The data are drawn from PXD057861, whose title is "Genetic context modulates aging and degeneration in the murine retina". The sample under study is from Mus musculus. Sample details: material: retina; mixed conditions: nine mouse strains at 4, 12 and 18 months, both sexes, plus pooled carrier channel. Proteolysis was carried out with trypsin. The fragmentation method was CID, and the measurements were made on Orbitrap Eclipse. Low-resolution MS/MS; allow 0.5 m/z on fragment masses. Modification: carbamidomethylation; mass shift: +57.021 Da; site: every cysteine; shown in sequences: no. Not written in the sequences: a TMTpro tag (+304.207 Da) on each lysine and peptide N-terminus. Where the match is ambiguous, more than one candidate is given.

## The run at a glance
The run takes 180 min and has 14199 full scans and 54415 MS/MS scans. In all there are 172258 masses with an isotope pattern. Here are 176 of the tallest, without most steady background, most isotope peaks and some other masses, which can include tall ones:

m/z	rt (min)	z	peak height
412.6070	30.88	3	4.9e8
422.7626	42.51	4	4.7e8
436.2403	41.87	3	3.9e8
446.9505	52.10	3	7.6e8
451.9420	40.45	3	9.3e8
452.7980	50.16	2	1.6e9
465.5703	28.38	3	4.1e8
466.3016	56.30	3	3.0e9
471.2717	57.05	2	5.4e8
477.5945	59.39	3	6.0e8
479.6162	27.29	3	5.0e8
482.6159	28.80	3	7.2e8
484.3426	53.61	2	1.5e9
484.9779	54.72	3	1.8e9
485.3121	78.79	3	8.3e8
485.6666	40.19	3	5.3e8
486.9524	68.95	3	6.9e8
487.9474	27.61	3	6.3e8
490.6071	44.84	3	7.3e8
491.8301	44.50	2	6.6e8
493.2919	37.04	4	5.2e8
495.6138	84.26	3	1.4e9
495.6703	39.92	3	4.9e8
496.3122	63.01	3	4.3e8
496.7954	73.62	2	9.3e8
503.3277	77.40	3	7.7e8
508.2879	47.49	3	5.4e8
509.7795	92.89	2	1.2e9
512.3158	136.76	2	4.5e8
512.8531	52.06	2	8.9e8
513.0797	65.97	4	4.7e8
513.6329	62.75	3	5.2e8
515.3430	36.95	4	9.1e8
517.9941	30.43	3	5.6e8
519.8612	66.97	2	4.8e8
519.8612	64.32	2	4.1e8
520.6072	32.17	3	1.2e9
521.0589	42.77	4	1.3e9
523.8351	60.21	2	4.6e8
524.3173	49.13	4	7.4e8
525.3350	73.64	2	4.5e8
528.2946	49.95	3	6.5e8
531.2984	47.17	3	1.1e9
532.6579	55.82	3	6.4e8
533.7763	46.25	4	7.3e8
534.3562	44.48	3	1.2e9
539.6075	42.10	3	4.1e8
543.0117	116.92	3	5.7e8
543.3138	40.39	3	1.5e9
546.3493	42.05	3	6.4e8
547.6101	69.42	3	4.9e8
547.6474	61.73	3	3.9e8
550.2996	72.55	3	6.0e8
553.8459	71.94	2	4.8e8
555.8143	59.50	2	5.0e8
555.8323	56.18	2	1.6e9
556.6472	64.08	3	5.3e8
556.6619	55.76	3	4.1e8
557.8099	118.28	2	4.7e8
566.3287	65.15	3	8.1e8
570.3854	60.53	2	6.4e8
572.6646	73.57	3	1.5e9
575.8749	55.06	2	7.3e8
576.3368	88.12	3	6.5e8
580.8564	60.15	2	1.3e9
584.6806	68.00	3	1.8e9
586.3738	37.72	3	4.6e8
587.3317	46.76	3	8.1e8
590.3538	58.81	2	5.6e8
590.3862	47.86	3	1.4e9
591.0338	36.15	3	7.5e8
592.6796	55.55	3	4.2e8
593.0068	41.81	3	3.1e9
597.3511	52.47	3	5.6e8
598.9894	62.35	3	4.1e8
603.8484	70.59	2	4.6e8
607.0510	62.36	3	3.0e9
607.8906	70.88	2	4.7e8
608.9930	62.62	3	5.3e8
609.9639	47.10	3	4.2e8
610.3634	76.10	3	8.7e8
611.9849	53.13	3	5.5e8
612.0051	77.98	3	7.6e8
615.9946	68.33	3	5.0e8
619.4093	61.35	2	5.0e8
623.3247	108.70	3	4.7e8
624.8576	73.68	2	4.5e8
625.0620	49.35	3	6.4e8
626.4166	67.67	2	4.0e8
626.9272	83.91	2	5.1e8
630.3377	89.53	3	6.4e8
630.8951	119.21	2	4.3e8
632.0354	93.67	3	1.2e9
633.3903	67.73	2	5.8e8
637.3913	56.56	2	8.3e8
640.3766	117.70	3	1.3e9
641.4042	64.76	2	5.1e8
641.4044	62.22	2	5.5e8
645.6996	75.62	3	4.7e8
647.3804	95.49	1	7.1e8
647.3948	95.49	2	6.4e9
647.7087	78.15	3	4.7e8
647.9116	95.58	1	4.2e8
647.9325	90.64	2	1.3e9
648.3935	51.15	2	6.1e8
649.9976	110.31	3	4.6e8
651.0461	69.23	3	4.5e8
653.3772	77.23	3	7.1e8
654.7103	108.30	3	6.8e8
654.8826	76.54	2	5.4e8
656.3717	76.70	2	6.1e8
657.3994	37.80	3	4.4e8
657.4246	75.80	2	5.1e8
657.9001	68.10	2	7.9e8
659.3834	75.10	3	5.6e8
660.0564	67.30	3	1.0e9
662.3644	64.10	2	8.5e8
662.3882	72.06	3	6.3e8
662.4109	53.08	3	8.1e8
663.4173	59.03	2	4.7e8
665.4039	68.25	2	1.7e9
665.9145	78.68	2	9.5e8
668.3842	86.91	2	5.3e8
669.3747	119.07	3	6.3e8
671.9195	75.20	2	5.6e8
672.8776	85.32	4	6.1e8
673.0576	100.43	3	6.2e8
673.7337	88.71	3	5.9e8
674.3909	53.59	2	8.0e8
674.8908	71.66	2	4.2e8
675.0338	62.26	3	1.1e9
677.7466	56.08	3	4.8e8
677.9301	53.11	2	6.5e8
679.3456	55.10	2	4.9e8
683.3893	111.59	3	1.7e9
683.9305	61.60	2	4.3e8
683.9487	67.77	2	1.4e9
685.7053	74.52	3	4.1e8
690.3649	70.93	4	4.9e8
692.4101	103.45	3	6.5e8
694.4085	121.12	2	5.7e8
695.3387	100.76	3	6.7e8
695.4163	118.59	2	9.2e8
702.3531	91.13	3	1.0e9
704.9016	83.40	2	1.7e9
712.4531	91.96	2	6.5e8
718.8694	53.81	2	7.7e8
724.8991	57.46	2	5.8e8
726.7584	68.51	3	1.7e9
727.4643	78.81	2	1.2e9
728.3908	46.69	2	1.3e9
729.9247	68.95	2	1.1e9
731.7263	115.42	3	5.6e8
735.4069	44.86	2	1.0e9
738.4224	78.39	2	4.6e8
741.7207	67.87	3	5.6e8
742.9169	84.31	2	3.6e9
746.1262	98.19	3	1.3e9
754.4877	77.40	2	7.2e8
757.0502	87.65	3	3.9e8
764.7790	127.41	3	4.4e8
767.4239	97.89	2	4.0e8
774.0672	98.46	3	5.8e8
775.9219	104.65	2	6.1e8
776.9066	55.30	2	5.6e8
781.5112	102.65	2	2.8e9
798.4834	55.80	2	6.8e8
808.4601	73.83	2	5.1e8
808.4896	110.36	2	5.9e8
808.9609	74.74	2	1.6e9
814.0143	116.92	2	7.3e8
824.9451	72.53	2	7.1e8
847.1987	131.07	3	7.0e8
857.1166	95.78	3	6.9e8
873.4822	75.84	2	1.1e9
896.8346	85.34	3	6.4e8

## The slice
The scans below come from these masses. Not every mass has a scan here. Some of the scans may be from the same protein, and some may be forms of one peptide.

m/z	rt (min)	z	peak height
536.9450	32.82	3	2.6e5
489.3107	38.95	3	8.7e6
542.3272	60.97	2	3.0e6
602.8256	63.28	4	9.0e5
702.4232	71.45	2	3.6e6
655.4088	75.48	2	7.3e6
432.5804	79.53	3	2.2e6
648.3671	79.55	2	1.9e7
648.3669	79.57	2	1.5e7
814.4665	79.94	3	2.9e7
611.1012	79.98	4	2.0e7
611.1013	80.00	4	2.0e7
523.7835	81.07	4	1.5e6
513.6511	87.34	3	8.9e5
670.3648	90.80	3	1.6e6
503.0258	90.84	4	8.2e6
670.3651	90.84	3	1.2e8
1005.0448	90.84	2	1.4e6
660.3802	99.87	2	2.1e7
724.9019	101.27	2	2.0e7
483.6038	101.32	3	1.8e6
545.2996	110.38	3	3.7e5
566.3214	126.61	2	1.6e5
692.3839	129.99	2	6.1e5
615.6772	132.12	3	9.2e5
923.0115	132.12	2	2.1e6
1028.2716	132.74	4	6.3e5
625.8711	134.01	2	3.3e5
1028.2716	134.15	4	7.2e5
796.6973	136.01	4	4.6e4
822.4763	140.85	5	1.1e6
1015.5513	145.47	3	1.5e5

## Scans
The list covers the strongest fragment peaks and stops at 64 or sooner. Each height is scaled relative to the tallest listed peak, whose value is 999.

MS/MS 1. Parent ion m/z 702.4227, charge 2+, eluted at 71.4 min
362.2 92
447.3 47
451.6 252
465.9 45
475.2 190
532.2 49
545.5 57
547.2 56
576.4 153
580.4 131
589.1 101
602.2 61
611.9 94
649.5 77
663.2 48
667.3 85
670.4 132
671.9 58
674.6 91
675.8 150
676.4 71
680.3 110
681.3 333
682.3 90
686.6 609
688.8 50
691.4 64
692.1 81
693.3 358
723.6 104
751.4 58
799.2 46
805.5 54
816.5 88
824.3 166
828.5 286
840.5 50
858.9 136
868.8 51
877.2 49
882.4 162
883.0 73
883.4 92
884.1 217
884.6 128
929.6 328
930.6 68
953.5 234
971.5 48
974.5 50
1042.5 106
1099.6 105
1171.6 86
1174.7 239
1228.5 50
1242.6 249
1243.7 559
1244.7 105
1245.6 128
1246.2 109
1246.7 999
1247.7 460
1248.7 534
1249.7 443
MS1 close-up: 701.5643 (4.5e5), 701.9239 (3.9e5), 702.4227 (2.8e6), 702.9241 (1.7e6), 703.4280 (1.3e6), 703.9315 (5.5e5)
Peptide: GLTFTEK
Estimated confidence: confident
Fragment matches:
362.2: b1
447.3: a2
475.2: b2
576.4: b3
580.4: y2
681.3: y3
682.3: y3 M+1
693.3: precursor-H2O(2+)
723.6: b4
828.5: y4
929.6: y5
930.6: y5 M+1
953.5: b6
1042.5: y6

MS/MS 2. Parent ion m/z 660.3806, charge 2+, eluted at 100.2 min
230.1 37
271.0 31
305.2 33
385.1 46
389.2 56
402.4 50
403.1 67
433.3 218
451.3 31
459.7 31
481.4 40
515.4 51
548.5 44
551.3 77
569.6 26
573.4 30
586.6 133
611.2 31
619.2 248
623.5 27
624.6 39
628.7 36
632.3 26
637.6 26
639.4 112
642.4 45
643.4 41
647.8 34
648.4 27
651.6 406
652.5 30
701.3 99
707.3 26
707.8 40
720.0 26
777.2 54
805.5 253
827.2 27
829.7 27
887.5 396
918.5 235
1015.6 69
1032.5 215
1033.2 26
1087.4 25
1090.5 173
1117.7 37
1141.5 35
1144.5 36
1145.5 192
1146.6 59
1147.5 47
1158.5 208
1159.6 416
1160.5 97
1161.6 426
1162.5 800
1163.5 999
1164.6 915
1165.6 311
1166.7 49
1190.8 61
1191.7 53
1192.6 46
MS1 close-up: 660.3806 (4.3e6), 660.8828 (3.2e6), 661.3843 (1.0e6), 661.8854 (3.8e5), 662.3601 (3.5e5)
Peptide: QWWLNLR
Estimated confidence: confident
Fragment matches:
385.1: y3-NH3
433.3: b1
515.4: y4
619.2: b2
651.6: precursor-H2O(2+)
701.3: y5
805.5: b3
887.5: y6
918.5: b4
1015.6: b5-NH3
1032.5: b5
1145.5: b6
1146.6: b6 M+1

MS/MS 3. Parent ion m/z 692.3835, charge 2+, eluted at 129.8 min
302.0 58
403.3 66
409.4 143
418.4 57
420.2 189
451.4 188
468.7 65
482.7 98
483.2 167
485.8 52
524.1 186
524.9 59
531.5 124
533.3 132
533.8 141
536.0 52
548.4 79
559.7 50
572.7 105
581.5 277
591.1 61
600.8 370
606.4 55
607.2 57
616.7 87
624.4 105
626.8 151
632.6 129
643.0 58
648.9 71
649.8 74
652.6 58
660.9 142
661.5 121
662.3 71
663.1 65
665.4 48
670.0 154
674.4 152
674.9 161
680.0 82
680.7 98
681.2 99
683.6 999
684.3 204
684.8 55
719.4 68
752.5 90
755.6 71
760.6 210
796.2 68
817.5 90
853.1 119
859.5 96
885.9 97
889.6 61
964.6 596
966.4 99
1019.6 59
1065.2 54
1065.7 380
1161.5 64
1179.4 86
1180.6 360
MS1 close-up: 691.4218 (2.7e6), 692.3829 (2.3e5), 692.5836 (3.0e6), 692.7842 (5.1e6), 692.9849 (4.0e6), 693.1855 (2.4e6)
Peptide: LLTQGFTNW
Estimated confidence: confident
Fragment matches:
403.3: y3-NH3
418.4: b1
420.2: y3
531.5: b2
606.4: y5-H2O
607.2: y5-NH3
624.4: y5
632.6: b3
683.6: precursor-H2O(2+)
752.5: y6
760.6: b4
817.5: b5
964.6: b6
966.4: y8
1065.7: b7

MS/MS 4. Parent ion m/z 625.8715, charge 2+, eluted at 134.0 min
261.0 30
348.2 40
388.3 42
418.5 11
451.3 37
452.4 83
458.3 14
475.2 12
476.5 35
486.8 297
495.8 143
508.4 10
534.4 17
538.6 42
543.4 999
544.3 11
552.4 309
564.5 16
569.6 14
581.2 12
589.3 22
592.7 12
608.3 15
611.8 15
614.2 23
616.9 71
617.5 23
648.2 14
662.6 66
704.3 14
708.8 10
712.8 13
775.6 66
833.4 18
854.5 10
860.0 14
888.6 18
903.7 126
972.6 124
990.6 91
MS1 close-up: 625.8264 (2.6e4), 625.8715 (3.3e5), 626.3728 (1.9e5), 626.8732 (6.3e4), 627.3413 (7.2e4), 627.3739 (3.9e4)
Peptide: LLMLQSLE
Estimated confidence: confident
Fragment matches:
261.0: y2
348.2: y3
589.3: y5
616.9: precursor-H2O(2+)
662.6: b3
775.6: b4
903.7: b5
972.6: b6-H2O
990.6: b6

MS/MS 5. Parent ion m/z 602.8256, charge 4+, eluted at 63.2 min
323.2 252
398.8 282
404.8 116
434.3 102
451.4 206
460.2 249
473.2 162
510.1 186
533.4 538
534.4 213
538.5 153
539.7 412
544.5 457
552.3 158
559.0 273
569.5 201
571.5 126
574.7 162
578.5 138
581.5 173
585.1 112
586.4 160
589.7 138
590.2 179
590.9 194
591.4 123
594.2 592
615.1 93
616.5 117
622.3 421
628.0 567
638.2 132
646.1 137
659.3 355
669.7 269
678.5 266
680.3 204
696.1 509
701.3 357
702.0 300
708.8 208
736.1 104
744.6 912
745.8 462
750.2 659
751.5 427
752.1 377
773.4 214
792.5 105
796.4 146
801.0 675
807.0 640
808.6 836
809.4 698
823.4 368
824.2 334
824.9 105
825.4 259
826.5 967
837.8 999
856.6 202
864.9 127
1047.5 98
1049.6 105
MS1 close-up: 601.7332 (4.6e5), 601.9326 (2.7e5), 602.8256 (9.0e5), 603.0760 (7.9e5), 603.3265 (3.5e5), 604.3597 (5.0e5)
Peptide: no confident match

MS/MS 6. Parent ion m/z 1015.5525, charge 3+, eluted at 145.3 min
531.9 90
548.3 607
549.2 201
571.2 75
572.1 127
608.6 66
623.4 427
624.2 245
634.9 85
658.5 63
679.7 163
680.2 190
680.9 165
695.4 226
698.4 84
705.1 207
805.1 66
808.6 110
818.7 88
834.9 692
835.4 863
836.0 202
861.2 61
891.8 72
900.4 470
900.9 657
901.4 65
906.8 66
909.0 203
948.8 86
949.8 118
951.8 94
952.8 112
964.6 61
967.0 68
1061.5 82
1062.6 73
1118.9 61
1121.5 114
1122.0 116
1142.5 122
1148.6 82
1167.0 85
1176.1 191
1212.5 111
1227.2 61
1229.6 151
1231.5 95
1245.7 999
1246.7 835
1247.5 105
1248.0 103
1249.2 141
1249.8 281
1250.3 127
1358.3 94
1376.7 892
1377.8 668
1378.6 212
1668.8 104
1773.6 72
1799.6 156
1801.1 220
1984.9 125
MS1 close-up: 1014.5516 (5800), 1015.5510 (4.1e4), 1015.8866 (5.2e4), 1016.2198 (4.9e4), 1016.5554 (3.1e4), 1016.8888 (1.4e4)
Peptide: GFSGTFQLSFPYYPSPGVLFPK
Estimated confidence: confident
Fragment matches:
548.3: y2
549.2: y2 M+1
623.4: y9(2+)
695.4: y3
705.1: y10(2+)
808.6: y4
818.7: b12(2+)
835.4: y12(2+)
900.9: b13(2+)
909.0: y13(2+)
948.8: b14(2+)
964.6: y6
1061.5: y7
1118.9: b18(2+)
1142.5: b8
1148.6: y8
1176.1: b19(2+)
1229.6: b9
1245.7: y9
1246.7: y9 M+1
1249.2: b20(2+)
1376.7: b10
1377.8: b10 M+1
1668.8: y12

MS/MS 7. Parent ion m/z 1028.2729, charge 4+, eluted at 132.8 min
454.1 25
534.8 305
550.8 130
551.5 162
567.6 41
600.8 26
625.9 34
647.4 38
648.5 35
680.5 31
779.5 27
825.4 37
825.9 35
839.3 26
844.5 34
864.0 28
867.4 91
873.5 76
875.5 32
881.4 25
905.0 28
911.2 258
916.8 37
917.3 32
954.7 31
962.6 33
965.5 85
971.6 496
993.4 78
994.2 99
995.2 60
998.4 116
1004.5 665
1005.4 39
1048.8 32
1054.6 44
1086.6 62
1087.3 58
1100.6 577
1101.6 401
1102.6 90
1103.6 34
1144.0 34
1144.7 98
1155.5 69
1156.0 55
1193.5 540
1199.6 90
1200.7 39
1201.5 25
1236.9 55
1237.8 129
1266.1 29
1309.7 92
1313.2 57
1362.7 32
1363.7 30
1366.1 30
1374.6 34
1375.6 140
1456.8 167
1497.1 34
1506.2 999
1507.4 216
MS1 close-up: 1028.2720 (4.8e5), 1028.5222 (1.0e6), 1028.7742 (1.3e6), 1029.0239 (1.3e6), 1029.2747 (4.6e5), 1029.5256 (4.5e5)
Peptide: LVYVCDPVMGDKWN[Deamidated]GEGSMYVPQDLLPVYR
Estimated confidence: probable
Fragment matches:
550.8: y9(2+)
647.4: y5
680.5: b3
779.5: b4
875.5: y7
1054.6: b6
1086.6: b13(2+)
1100.6: y9
1101.6: y9 M+1
1199.6: y10
1200.7: y10 M+1
1362.7: y11
1374.6: b19(2+)

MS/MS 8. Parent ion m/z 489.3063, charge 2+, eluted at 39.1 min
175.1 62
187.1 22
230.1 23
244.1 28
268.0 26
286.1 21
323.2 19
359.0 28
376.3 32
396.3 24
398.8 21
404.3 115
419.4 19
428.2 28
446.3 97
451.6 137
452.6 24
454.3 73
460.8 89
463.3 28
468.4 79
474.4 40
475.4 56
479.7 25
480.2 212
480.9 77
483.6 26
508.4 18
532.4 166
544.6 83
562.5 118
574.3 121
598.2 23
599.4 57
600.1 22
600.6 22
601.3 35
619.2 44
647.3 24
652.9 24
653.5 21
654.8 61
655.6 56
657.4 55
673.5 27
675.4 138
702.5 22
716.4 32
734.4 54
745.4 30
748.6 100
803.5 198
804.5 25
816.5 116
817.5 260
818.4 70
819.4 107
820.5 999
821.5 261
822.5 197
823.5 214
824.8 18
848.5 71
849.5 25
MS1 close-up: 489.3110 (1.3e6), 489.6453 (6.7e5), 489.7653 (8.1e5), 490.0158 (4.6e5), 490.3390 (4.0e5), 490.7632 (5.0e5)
Peptide: VVVSGGR
Estimated confidence: unlikely
Not ruled out: VAIGASR (unlikely)
The evidence is split between these peptides.
Fragment matches (best match):
175.1: y1
404.3: b1
480.2: precursor-H2O(2+)
574.3: y6
803.5: b6
804.5: b6 M+1

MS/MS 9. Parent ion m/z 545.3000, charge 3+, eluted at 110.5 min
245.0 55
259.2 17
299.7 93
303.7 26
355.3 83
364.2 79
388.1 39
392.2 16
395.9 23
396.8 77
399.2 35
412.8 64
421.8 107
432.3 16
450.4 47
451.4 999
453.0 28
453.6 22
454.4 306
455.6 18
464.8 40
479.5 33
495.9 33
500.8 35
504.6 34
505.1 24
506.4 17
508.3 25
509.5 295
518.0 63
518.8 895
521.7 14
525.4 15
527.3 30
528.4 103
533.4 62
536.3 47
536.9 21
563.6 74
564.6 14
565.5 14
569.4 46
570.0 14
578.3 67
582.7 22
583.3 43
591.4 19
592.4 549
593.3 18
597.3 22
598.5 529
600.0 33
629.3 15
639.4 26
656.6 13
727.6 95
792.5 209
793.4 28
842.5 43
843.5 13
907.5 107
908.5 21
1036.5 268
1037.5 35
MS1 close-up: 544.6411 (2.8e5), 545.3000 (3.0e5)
Peptide: GFPWDEFK
Estimated confidence: probable
Fragment matches:
299.7: y2(2+)
396.8: b4(2+)
421.8: y4(2+)
451.4: y1
454.4: b5(2+)
509.5: b2
518.8: b6(2+)
563.6: y6(2+)
592.4: b7(2+)
598.5: y2
727.6: y3
792.5: b4
793.4: b4 M+1
842.5: y4
843.5: y4 M+1
907.5: b5
908.5: b5 M+1
1036.5: b6
1037.5: b6 M+1

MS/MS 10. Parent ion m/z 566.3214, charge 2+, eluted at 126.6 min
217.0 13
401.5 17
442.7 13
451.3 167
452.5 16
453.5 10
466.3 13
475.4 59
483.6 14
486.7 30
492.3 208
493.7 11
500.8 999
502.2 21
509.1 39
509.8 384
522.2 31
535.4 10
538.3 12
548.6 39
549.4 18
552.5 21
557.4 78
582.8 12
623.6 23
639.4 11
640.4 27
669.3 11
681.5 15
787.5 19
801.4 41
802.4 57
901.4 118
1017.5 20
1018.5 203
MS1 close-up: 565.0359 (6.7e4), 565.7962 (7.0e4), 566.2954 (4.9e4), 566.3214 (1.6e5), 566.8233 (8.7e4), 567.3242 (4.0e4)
Peptide: STFFNVL
Estimated confidence: likely
Fragment matches:
492.3: y4
557.4: precursor-H2O(2+)
640.4: b3
901.4: b5

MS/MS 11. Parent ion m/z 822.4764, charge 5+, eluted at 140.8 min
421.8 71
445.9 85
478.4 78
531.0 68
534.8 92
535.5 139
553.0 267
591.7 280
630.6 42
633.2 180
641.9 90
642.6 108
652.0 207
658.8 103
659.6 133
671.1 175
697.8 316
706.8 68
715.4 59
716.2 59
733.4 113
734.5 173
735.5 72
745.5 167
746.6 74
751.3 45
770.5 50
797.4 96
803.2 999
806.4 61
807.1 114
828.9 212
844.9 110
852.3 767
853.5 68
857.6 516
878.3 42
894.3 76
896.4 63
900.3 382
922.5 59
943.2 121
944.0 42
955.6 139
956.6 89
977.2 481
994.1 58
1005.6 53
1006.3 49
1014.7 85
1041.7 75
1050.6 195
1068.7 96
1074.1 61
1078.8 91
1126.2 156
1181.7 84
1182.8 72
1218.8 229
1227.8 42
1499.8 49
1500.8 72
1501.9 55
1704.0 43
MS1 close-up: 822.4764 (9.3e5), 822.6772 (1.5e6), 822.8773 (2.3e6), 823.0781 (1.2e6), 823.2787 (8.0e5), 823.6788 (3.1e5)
Peptide: LLDVPILLTEQYPEGLGPTVPELGAQGIRPVSK
Estimated confidence: confident
Fragment matches:
445.9: y5(2+)
531.0: y7(2+)
630.6: y9(2+)
641.9: b9(2+)
652.0: y16(3+)
658.8: y10(2+)
671.1: y17(3+)
715.4: y11(2+)
734.5: y4
735.5: y4 M+1
745.5: b4
746.6: b4 M+1
803.2: y21(3+)
828.9: y13(2+)
852.3: b12(2+)
857.6: y22(3+)
878.3: y14(2+)
900.3: y23(3+)
943.2: y24(3+)
955.6: b6
956.6: b6 M+1
977.2: y16(2+)
1005.6: y17(2+)
1050.6: b16(2+) or b7-H2O
1068.7: b7
1078.8: b17(2+)
1181.7: b8
1182.8: b8 M+1

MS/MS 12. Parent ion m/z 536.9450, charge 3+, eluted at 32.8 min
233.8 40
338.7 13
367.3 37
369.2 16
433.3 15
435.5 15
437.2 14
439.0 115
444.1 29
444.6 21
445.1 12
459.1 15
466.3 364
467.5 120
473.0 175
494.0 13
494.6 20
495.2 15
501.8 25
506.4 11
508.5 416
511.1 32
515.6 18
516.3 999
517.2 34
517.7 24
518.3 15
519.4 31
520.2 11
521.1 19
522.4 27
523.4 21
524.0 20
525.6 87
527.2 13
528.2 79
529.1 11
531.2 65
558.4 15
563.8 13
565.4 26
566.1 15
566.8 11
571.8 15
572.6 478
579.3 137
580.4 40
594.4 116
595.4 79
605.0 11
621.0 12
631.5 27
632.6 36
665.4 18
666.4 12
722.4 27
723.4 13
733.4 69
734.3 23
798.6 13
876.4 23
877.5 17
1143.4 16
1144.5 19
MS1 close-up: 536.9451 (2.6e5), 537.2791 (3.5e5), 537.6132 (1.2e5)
Peptide: GGCPGPGGAGAPPPR
Estimated confidence: confident
Fragment matches:
233.8: y4(2+)
439.0: y10(2+)
466.3: y4
473.0: b8(2+)
508.5: b9(2+)
519.4: y5-H2O
531.2: precursor-H2O(3+)
572.6: b11(2+)
579.3: b3
580.4: b3 M+1
594.4: y6
665.4: y7
722.4: y8
723.4: y8 M+1
733.4: b5
734.3: b5 M+1
876.4: y10

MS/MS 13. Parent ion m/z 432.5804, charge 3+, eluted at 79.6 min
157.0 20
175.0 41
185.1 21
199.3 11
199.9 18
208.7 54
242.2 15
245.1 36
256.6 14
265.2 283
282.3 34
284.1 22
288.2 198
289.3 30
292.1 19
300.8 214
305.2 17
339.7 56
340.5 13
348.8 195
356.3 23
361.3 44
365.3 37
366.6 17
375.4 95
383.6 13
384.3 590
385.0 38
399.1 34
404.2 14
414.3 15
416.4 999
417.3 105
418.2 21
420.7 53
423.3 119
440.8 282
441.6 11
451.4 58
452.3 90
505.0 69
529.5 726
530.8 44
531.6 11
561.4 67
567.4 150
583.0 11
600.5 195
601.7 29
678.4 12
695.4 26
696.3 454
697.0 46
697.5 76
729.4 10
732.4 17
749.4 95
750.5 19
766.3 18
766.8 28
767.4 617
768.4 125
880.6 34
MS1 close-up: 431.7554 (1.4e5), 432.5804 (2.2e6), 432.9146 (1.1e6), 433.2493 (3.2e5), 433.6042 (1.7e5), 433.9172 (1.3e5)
Peptide: FDEAIQLR
Estimated confidence: confident
Fragment matches:
208.7: y3(2+)
265.2: y4(2+)
288.2: y2
300.8: y5(2+)
348.8: b3(2+)
356.3: y6-H2O(2+)
365.3: y6(2+)
375.4: b4-H2O(2+)
384.3: b4(2+)
416.4: y3
417.3: y3 M+1
440.8: b5(2+)
452.3: b1
505.0: b6(2+)
529.5: y4
561.4: b7(2+)
567.4: b2
600.5: y5
601.7: y5 M+1
696.3: b3
749.4: b4-H2O
750.5: b4-H2O M+1
767.4: b4
768.4: b4 M+1
880.6: b5

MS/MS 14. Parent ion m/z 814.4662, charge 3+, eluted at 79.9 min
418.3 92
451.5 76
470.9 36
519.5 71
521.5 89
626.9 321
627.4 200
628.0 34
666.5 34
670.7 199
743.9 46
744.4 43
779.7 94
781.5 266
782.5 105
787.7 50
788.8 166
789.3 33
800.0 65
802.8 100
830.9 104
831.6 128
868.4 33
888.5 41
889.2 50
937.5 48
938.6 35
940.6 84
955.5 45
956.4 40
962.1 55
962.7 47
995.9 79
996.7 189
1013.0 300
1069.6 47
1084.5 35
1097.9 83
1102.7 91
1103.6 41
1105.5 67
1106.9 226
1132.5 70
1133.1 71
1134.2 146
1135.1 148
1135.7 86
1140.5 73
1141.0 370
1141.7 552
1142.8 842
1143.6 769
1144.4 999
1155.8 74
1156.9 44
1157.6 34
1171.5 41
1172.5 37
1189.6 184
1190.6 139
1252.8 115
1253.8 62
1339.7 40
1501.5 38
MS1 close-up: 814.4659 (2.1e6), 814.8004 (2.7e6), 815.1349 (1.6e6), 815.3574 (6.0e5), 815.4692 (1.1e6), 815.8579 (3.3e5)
Peptide: LTFDSSFSPNTGKK
Estimated confidence: confident
Fragment matches:
418.3: b1
451.5: y1
470.9: y3(2+)
521.5: y4(2+)
626.9: y6(2+)
666.5: b3
670.7: y7(2+)
743.9: y8(2+)
779.7: b12(2+)
781.5: b4
782.5: b4 M+1
787.7: y9(2+)
830.9: y10(2+)
868.4: b5
888.5: y11(2+)
937.5: b6-H2O
938.6: b6-H2O M+1
940.6: y3
955.5: b6
962.1: y12(2+)
1013.0: y13(2+)
1102.7: b7
1103.6: b7 M+1
1155.8: y5
1156.9: y5 M+1
1189.6: b8
1190.6: b8 M+1
1252.8: y6
1253.8: y6 M+1
1339.7: y7

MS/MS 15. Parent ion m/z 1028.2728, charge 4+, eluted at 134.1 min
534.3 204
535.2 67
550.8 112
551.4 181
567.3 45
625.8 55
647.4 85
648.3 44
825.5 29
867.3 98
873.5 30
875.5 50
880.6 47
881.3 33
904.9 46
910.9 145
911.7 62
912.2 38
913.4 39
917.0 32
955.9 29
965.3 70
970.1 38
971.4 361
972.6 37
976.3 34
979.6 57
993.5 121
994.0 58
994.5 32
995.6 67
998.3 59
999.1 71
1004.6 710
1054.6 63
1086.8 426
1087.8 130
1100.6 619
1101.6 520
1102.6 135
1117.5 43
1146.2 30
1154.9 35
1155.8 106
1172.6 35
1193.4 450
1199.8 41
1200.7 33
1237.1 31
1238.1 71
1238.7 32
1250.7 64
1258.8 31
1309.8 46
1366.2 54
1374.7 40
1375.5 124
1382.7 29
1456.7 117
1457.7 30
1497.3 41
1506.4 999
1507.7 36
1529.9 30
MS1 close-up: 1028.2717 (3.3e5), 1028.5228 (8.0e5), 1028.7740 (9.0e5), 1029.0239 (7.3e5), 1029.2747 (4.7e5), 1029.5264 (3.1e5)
The same precursor as scan 7. The peaks in common include scan 7's b6, b13(2+), b19(2+), y5, y7, y9, y9(2+) and y10.
Peptide: LVYVCDPVMGDKWN[Deamidated]GEGSMYVPQDLLPVYR
Estimated confidence: likely
Fragment matches:
534.3: y4
535.2: y4 M+1
550.8: y9(2+)
647.4: y5
648.3: y5 M+1
875.5: y7
910.9: y21(3+)
970.1: y17(2+)
993.5: b12(2+)
1054.6: b6
1086.8: b13(2+)
1100.6: y9
1101.6: y9 M+1
1172.6: b15(2+)
1199.8: y10
1200.7: y10 M+1
1250.7: b8
1374.7: b19(2+)
1456.7: b20(2+)

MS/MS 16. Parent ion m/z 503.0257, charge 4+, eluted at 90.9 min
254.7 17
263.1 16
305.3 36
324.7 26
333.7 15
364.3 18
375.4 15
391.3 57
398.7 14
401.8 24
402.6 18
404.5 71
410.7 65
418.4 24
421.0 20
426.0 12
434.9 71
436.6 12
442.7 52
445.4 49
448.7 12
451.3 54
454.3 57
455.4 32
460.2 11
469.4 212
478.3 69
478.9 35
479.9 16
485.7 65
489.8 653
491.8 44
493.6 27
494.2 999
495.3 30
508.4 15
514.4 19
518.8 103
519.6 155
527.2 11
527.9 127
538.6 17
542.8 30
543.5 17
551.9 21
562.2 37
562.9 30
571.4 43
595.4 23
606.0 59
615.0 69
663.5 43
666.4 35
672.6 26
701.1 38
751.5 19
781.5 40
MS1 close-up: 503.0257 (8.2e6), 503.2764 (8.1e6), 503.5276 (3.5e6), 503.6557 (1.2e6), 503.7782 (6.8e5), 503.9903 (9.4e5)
Compared with scan 14, the neutral mass is about 432.30 Da lighter. Shared peaks include that scan's b1, b3, b4 and y1. Moved by the same mass, divided by the ion's charge: scan 14's y7(2+) to 454.3 (y6(2+) here), y8(2+) to 527.9 (y7(2+) here), y9(2+) to 571.4 (y8(2+) here), y10(2+) to 615.0 (y9(2+) here), y11(2+) to 672.6 (y10(2+) here).
Peptide: LTFDSSFSPNTGK
Estimated confidence: confident
Fragment matches:
418.4: b1
451.3: y1
454.3: y6(2+)
469.4: b6-H2O(2+)
518.8: y7-H2O(2+)
519.6: b2 or y7-NH3(2+)
527.9: y7(2+)
571.4: y8(2+)
615.0: y9(2+)
666.4: b3
672.6: y10(2+)
781.5: b4

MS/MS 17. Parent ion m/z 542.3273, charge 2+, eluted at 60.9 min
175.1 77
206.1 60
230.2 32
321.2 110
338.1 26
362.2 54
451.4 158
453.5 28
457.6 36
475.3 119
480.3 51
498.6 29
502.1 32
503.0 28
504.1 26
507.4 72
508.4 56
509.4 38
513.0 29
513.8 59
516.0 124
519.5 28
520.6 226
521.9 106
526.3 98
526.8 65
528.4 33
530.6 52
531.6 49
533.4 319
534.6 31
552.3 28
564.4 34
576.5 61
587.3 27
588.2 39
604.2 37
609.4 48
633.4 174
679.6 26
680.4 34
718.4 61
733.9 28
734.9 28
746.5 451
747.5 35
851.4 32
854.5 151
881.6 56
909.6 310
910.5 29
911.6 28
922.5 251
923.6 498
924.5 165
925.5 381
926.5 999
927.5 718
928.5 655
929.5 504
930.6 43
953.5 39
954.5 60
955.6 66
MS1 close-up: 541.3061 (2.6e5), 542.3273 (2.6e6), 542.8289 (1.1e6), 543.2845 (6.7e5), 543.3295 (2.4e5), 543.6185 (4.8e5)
Peptide: GITGLYR
Estimated confidence: possible
Not ruled out: GLTGLYR (possible); GASLIYR (unlikely)
Fragment matches (best match):
175.1: y1
321.2: y2-NH3
338.1: y2
362.2: b1
451.4: y3
475.3: b2
533.4: precursor-H2O(2+)
576.5: b3
609.4: y5
633.4: b4
718.4: a5
746.5: b5
747.5: b5 M+1
881.6: a6
909.6: b6
910.5: b6 M+1

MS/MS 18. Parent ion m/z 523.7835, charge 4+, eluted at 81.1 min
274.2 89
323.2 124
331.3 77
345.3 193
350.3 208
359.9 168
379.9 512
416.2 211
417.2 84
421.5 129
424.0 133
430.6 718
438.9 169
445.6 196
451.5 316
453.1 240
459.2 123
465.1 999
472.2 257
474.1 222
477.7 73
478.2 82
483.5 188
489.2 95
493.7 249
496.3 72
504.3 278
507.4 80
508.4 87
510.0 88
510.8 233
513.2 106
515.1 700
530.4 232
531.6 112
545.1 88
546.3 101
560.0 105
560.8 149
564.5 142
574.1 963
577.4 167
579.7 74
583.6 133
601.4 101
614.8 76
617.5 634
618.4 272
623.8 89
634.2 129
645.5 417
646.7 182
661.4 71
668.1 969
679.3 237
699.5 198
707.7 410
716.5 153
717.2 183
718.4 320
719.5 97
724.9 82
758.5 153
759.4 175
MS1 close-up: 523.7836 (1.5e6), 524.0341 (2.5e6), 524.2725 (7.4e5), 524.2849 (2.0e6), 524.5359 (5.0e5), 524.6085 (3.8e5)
Peptide: AIGVLTSGGDAQGMNAAVR
Estimated confidence: confident
Fragment matches:
274.2: y2
331.3: y6(2+)
345.3: y3
416.2: y4
530.4: y5
574.1: y12(2+)
614.8: b11-H2O(2+)
617.5: y13(2+)
645.5: b4
646.7: b4 M+1
661.4: y6
668.1: y14(2+)
707.7: b13-H2O(2+)
716.5: b13(2+)
718.4: y7
719.5: y7 M+1
758.5: b5

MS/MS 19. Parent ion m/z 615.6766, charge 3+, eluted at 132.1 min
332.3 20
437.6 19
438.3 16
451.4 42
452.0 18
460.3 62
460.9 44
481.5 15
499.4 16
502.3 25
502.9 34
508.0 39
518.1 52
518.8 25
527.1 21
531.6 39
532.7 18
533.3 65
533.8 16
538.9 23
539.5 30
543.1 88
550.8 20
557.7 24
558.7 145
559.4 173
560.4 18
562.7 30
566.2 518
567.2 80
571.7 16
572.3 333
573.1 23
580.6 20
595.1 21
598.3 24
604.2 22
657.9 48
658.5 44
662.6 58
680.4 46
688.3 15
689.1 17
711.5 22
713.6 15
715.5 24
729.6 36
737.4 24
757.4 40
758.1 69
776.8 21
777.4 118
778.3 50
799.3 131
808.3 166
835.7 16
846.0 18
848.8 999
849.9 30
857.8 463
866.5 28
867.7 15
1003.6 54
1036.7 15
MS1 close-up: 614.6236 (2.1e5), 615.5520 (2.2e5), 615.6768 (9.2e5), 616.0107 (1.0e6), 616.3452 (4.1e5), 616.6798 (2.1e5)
Peptide: DIEDPEIVVQATVL
Estimated confidence: probable
Fragment matches:
531.6: y5
532.7: y5 M+1
533.3: b2
558.7: b7(2+)
662.6: b3
729.6: y7
777.4: b4
778.3: b4 M+1
799.3: b12-H2O(2+)
808.3: b12(2+)
848.8: b13-H2O(2+)
857.8: b13(2+)
1003.6: b6

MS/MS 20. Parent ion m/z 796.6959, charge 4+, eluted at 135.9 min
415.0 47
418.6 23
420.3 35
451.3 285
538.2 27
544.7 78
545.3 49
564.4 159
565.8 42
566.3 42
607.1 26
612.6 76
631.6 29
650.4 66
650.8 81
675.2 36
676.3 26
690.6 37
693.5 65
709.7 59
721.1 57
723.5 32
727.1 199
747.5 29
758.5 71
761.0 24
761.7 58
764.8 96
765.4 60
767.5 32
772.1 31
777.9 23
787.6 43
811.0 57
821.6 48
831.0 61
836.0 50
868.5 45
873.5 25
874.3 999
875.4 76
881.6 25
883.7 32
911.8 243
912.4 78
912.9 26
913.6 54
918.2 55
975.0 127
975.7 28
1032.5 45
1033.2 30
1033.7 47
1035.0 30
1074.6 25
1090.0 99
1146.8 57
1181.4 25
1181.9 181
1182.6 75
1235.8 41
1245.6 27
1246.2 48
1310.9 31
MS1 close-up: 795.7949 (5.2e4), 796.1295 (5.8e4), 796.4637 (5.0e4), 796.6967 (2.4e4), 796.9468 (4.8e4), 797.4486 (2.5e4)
Peptide: LPPMSEELSDKIDDLAQEIK
Estimated confidence: confident
Fragment matches:
451.3: y1
564.4: y2
821.6: y4
975.0: b12(2+)
1090.0: b14(2+)
1146.8: b15(2+)
1181.9: b16(2+)
1235.8: y8
1246.2: b17(2+)

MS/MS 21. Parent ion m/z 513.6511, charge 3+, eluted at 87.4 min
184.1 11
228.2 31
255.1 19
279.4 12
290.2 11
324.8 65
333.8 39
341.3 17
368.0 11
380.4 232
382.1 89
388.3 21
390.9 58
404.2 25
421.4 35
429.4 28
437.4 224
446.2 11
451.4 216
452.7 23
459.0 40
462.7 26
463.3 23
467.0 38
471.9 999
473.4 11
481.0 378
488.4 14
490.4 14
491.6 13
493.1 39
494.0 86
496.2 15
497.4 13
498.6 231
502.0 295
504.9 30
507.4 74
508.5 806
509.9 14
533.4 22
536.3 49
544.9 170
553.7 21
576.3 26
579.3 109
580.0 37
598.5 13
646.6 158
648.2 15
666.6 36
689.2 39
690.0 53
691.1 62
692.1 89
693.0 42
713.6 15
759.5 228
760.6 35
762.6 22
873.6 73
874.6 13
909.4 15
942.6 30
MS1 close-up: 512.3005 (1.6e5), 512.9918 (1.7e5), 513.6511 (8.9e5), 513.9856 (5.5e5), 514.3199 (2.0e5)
Peptide: IDILNSAGK
Estimated confidence: confident
Fragment matches:
333.8: y4(2+)
380.4: b4(2+)
382.1: y5-H2O(2+) or y5-NH3(2+)
390.9: y5(2+)
437.4: b5(2+)
451.4: y1
471.9: b6-H2O(2+)
481.0: b6(2+)
508.5: y2
533.4: b2
544.9: b8(2+)
579.3: y3
646.6: b3
666.6: y4
759.5: b4
760.6: b4 M+1
873.6: b5
874.6: b5 M+1
942.6: b6-H2O

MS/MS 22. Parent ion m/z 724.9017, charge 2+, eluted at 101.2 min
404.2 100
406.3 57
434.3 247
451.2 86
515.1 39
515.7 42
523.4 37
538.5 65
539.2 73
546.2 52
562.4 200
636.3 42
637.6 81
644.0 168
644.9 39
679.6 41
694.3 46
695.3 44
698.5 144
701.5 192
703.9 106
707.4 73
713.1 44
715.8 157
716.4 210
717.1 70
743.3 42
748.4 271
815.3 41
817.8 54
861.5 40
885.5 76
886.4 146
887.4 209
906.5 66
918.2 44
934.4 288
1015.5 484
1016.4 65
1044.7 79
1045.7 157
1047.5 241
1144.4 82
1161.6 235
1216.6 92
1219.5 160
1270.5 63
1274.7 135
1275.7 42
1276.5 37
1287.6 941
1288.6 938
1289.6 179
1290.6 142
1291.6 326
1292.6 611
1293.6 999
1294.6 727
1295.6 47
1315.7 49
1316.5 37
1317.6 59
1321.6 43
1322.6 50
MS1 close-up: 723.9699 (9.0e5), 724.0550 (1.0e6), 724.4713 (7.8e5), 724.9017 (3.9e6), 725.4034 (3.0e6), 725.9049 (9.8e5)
Compared with scan 2, the neutral mass is about 129.04 Da heavier. The peaks in common include that scan's y5 and y6. Moved by the same mass: that scan's b1 to 562.4 (b2 here), b2 to 748.4 (b3 here), b3 to 934.4 (b4 here), b4 to 1047.5 (b5 here), b5 to 1161.6 (b6 here).
Peptide: EQWWLNLR
Estimated confidence: confident
Fragment matches:
406.3: a1
434.3: b1
562.4: b2
701.5: y5
715.8: precursor-H2O(2+)
748.4: b3
887.4: y6
906.5: a4
934.4: b4
1015.5: y7
1016.4: y7 M+1
1047.5: b5
1161.6: b6
1274.7: b7
1275.7: b7 M+1

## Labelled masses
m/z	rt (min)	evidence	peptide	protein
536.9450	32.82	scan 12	GGCPGPGGAGAPPPR	Cds1
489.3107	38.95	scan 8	VVVSGGR (only a guess)	Etfa, if the peptide is right
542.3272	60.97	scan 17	GITGLYR (only a guess)	Slc25a20 (or a close relative), if the peptide is right
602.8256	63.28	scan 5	unknown	-
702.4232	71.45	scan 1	GLTFTEK	Vdac1 (or a close relative)
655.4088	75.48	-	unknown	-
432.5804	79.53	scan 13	FDEAIQLR	Pfkl
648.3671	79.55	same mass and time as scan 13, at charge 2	FDEAIQLR	Pfkl
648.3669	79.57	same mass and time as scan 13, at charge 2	FDEAIQLR	Pfkl
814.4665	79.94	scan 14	LTFDSSFSPNTGKK	Vdac1
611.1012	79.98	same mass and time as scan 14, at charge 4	LTFDSSFSPNTGKK	Vdac1
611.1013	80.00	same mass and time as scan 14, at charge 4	LTFDSSFSPNTGKK	Vdac1
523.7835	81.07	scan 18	AIGVLTSGGDAQGMNAAVR	Pfkl (or a close relative)
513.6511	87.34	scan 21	IDILNSAGK	Smarca5
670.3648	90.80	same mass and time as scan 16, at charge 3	LTFDSSFSPNTGK	Vdac1
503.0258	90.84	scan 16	LTFDSSFSPNTGK	Vdac1
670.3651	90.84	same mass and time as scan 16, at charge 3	LTFDSSFSPNTGK	Vdac1
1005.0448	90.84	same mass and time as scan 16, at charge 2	LTFDSSFSPNTGK	Vdac1
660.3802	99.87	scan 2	QWWLNLR	Pfkl
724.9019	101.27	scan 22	EQWWLNLR	Pfkl
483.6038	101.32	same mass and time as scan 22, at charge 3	EQWWLNLR	Pfkl
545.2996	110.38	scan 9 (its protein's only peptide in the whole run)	GFPWDEFK	Faf1 (rests on one peptide)
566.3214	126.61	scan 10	STFFNVL (uncertain)	Ola1, if the peptide is right
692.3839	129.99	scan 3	LLTQGFTNW	Smarca5 (or a close relative)
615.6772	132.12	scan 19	DIEDPEIVVQATVL	Pdxk
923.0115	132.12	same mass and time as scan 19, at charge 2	DIEDPEIVVQATVL	Pdxk
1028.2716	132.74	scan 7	LVYVCDPVMGDKWN[Deamidated]GEGSMYVPQDLLPVYR	Pdxk
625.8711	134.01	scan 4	LLMLQSLE	Ap2s1
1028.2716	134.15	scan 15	LVYVCDPVMGDKWN[Deamidated]GEGSMYVPQDLLPVYR (uncertain)	Pdxk, if the peptide is right
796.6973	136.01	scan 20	LPPMSEELSDKIDDLAQEIK	Lama2
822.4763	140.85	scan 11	LLDVPILLTEQYPEGLGPTVPELGAQGIRPVSK	Isoc2a
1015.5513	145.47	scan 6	GFSGTFQLSFPYYPSPGVLFPK	Hp1bp3

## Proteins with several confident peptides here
- Scans 1, 14 and 16: 3 peptides of Non-selective voltage-gated ion channel VDAC1 (Vdac1, Q60932). These scans cover residues 81-87 and 110-123 of its 296 residues. 1 of the peptides could also come from a close relative.
- Scans 2, 13, 18 and 22: 4 peptides of ATP-dependent 6-phosphofructokinase, liver type (Pfkl, P12382). These scans cover residues 17-35, 367-374 and 738-745 of its 780 residues. 1 of the peptides could also come from a close relative.
- Scans 3 and 21: 2 peptides of SWI/SNF-related matrix-associated actin-dependent regulator of chromatin subfamily A member 5 (Smarca5, Q91ZW3). These scans cover residues 431-439 and 836-844 of its 1051 residues. 1 of the peptides could also come from a close relative.
- Scans 7 and 19: 2 peptides of Pyridoxal kinase (Pdxk, Q8K183). These scans cover residues 108-137 and 299-312 of its 312 residues. Scan 15 may belong here too.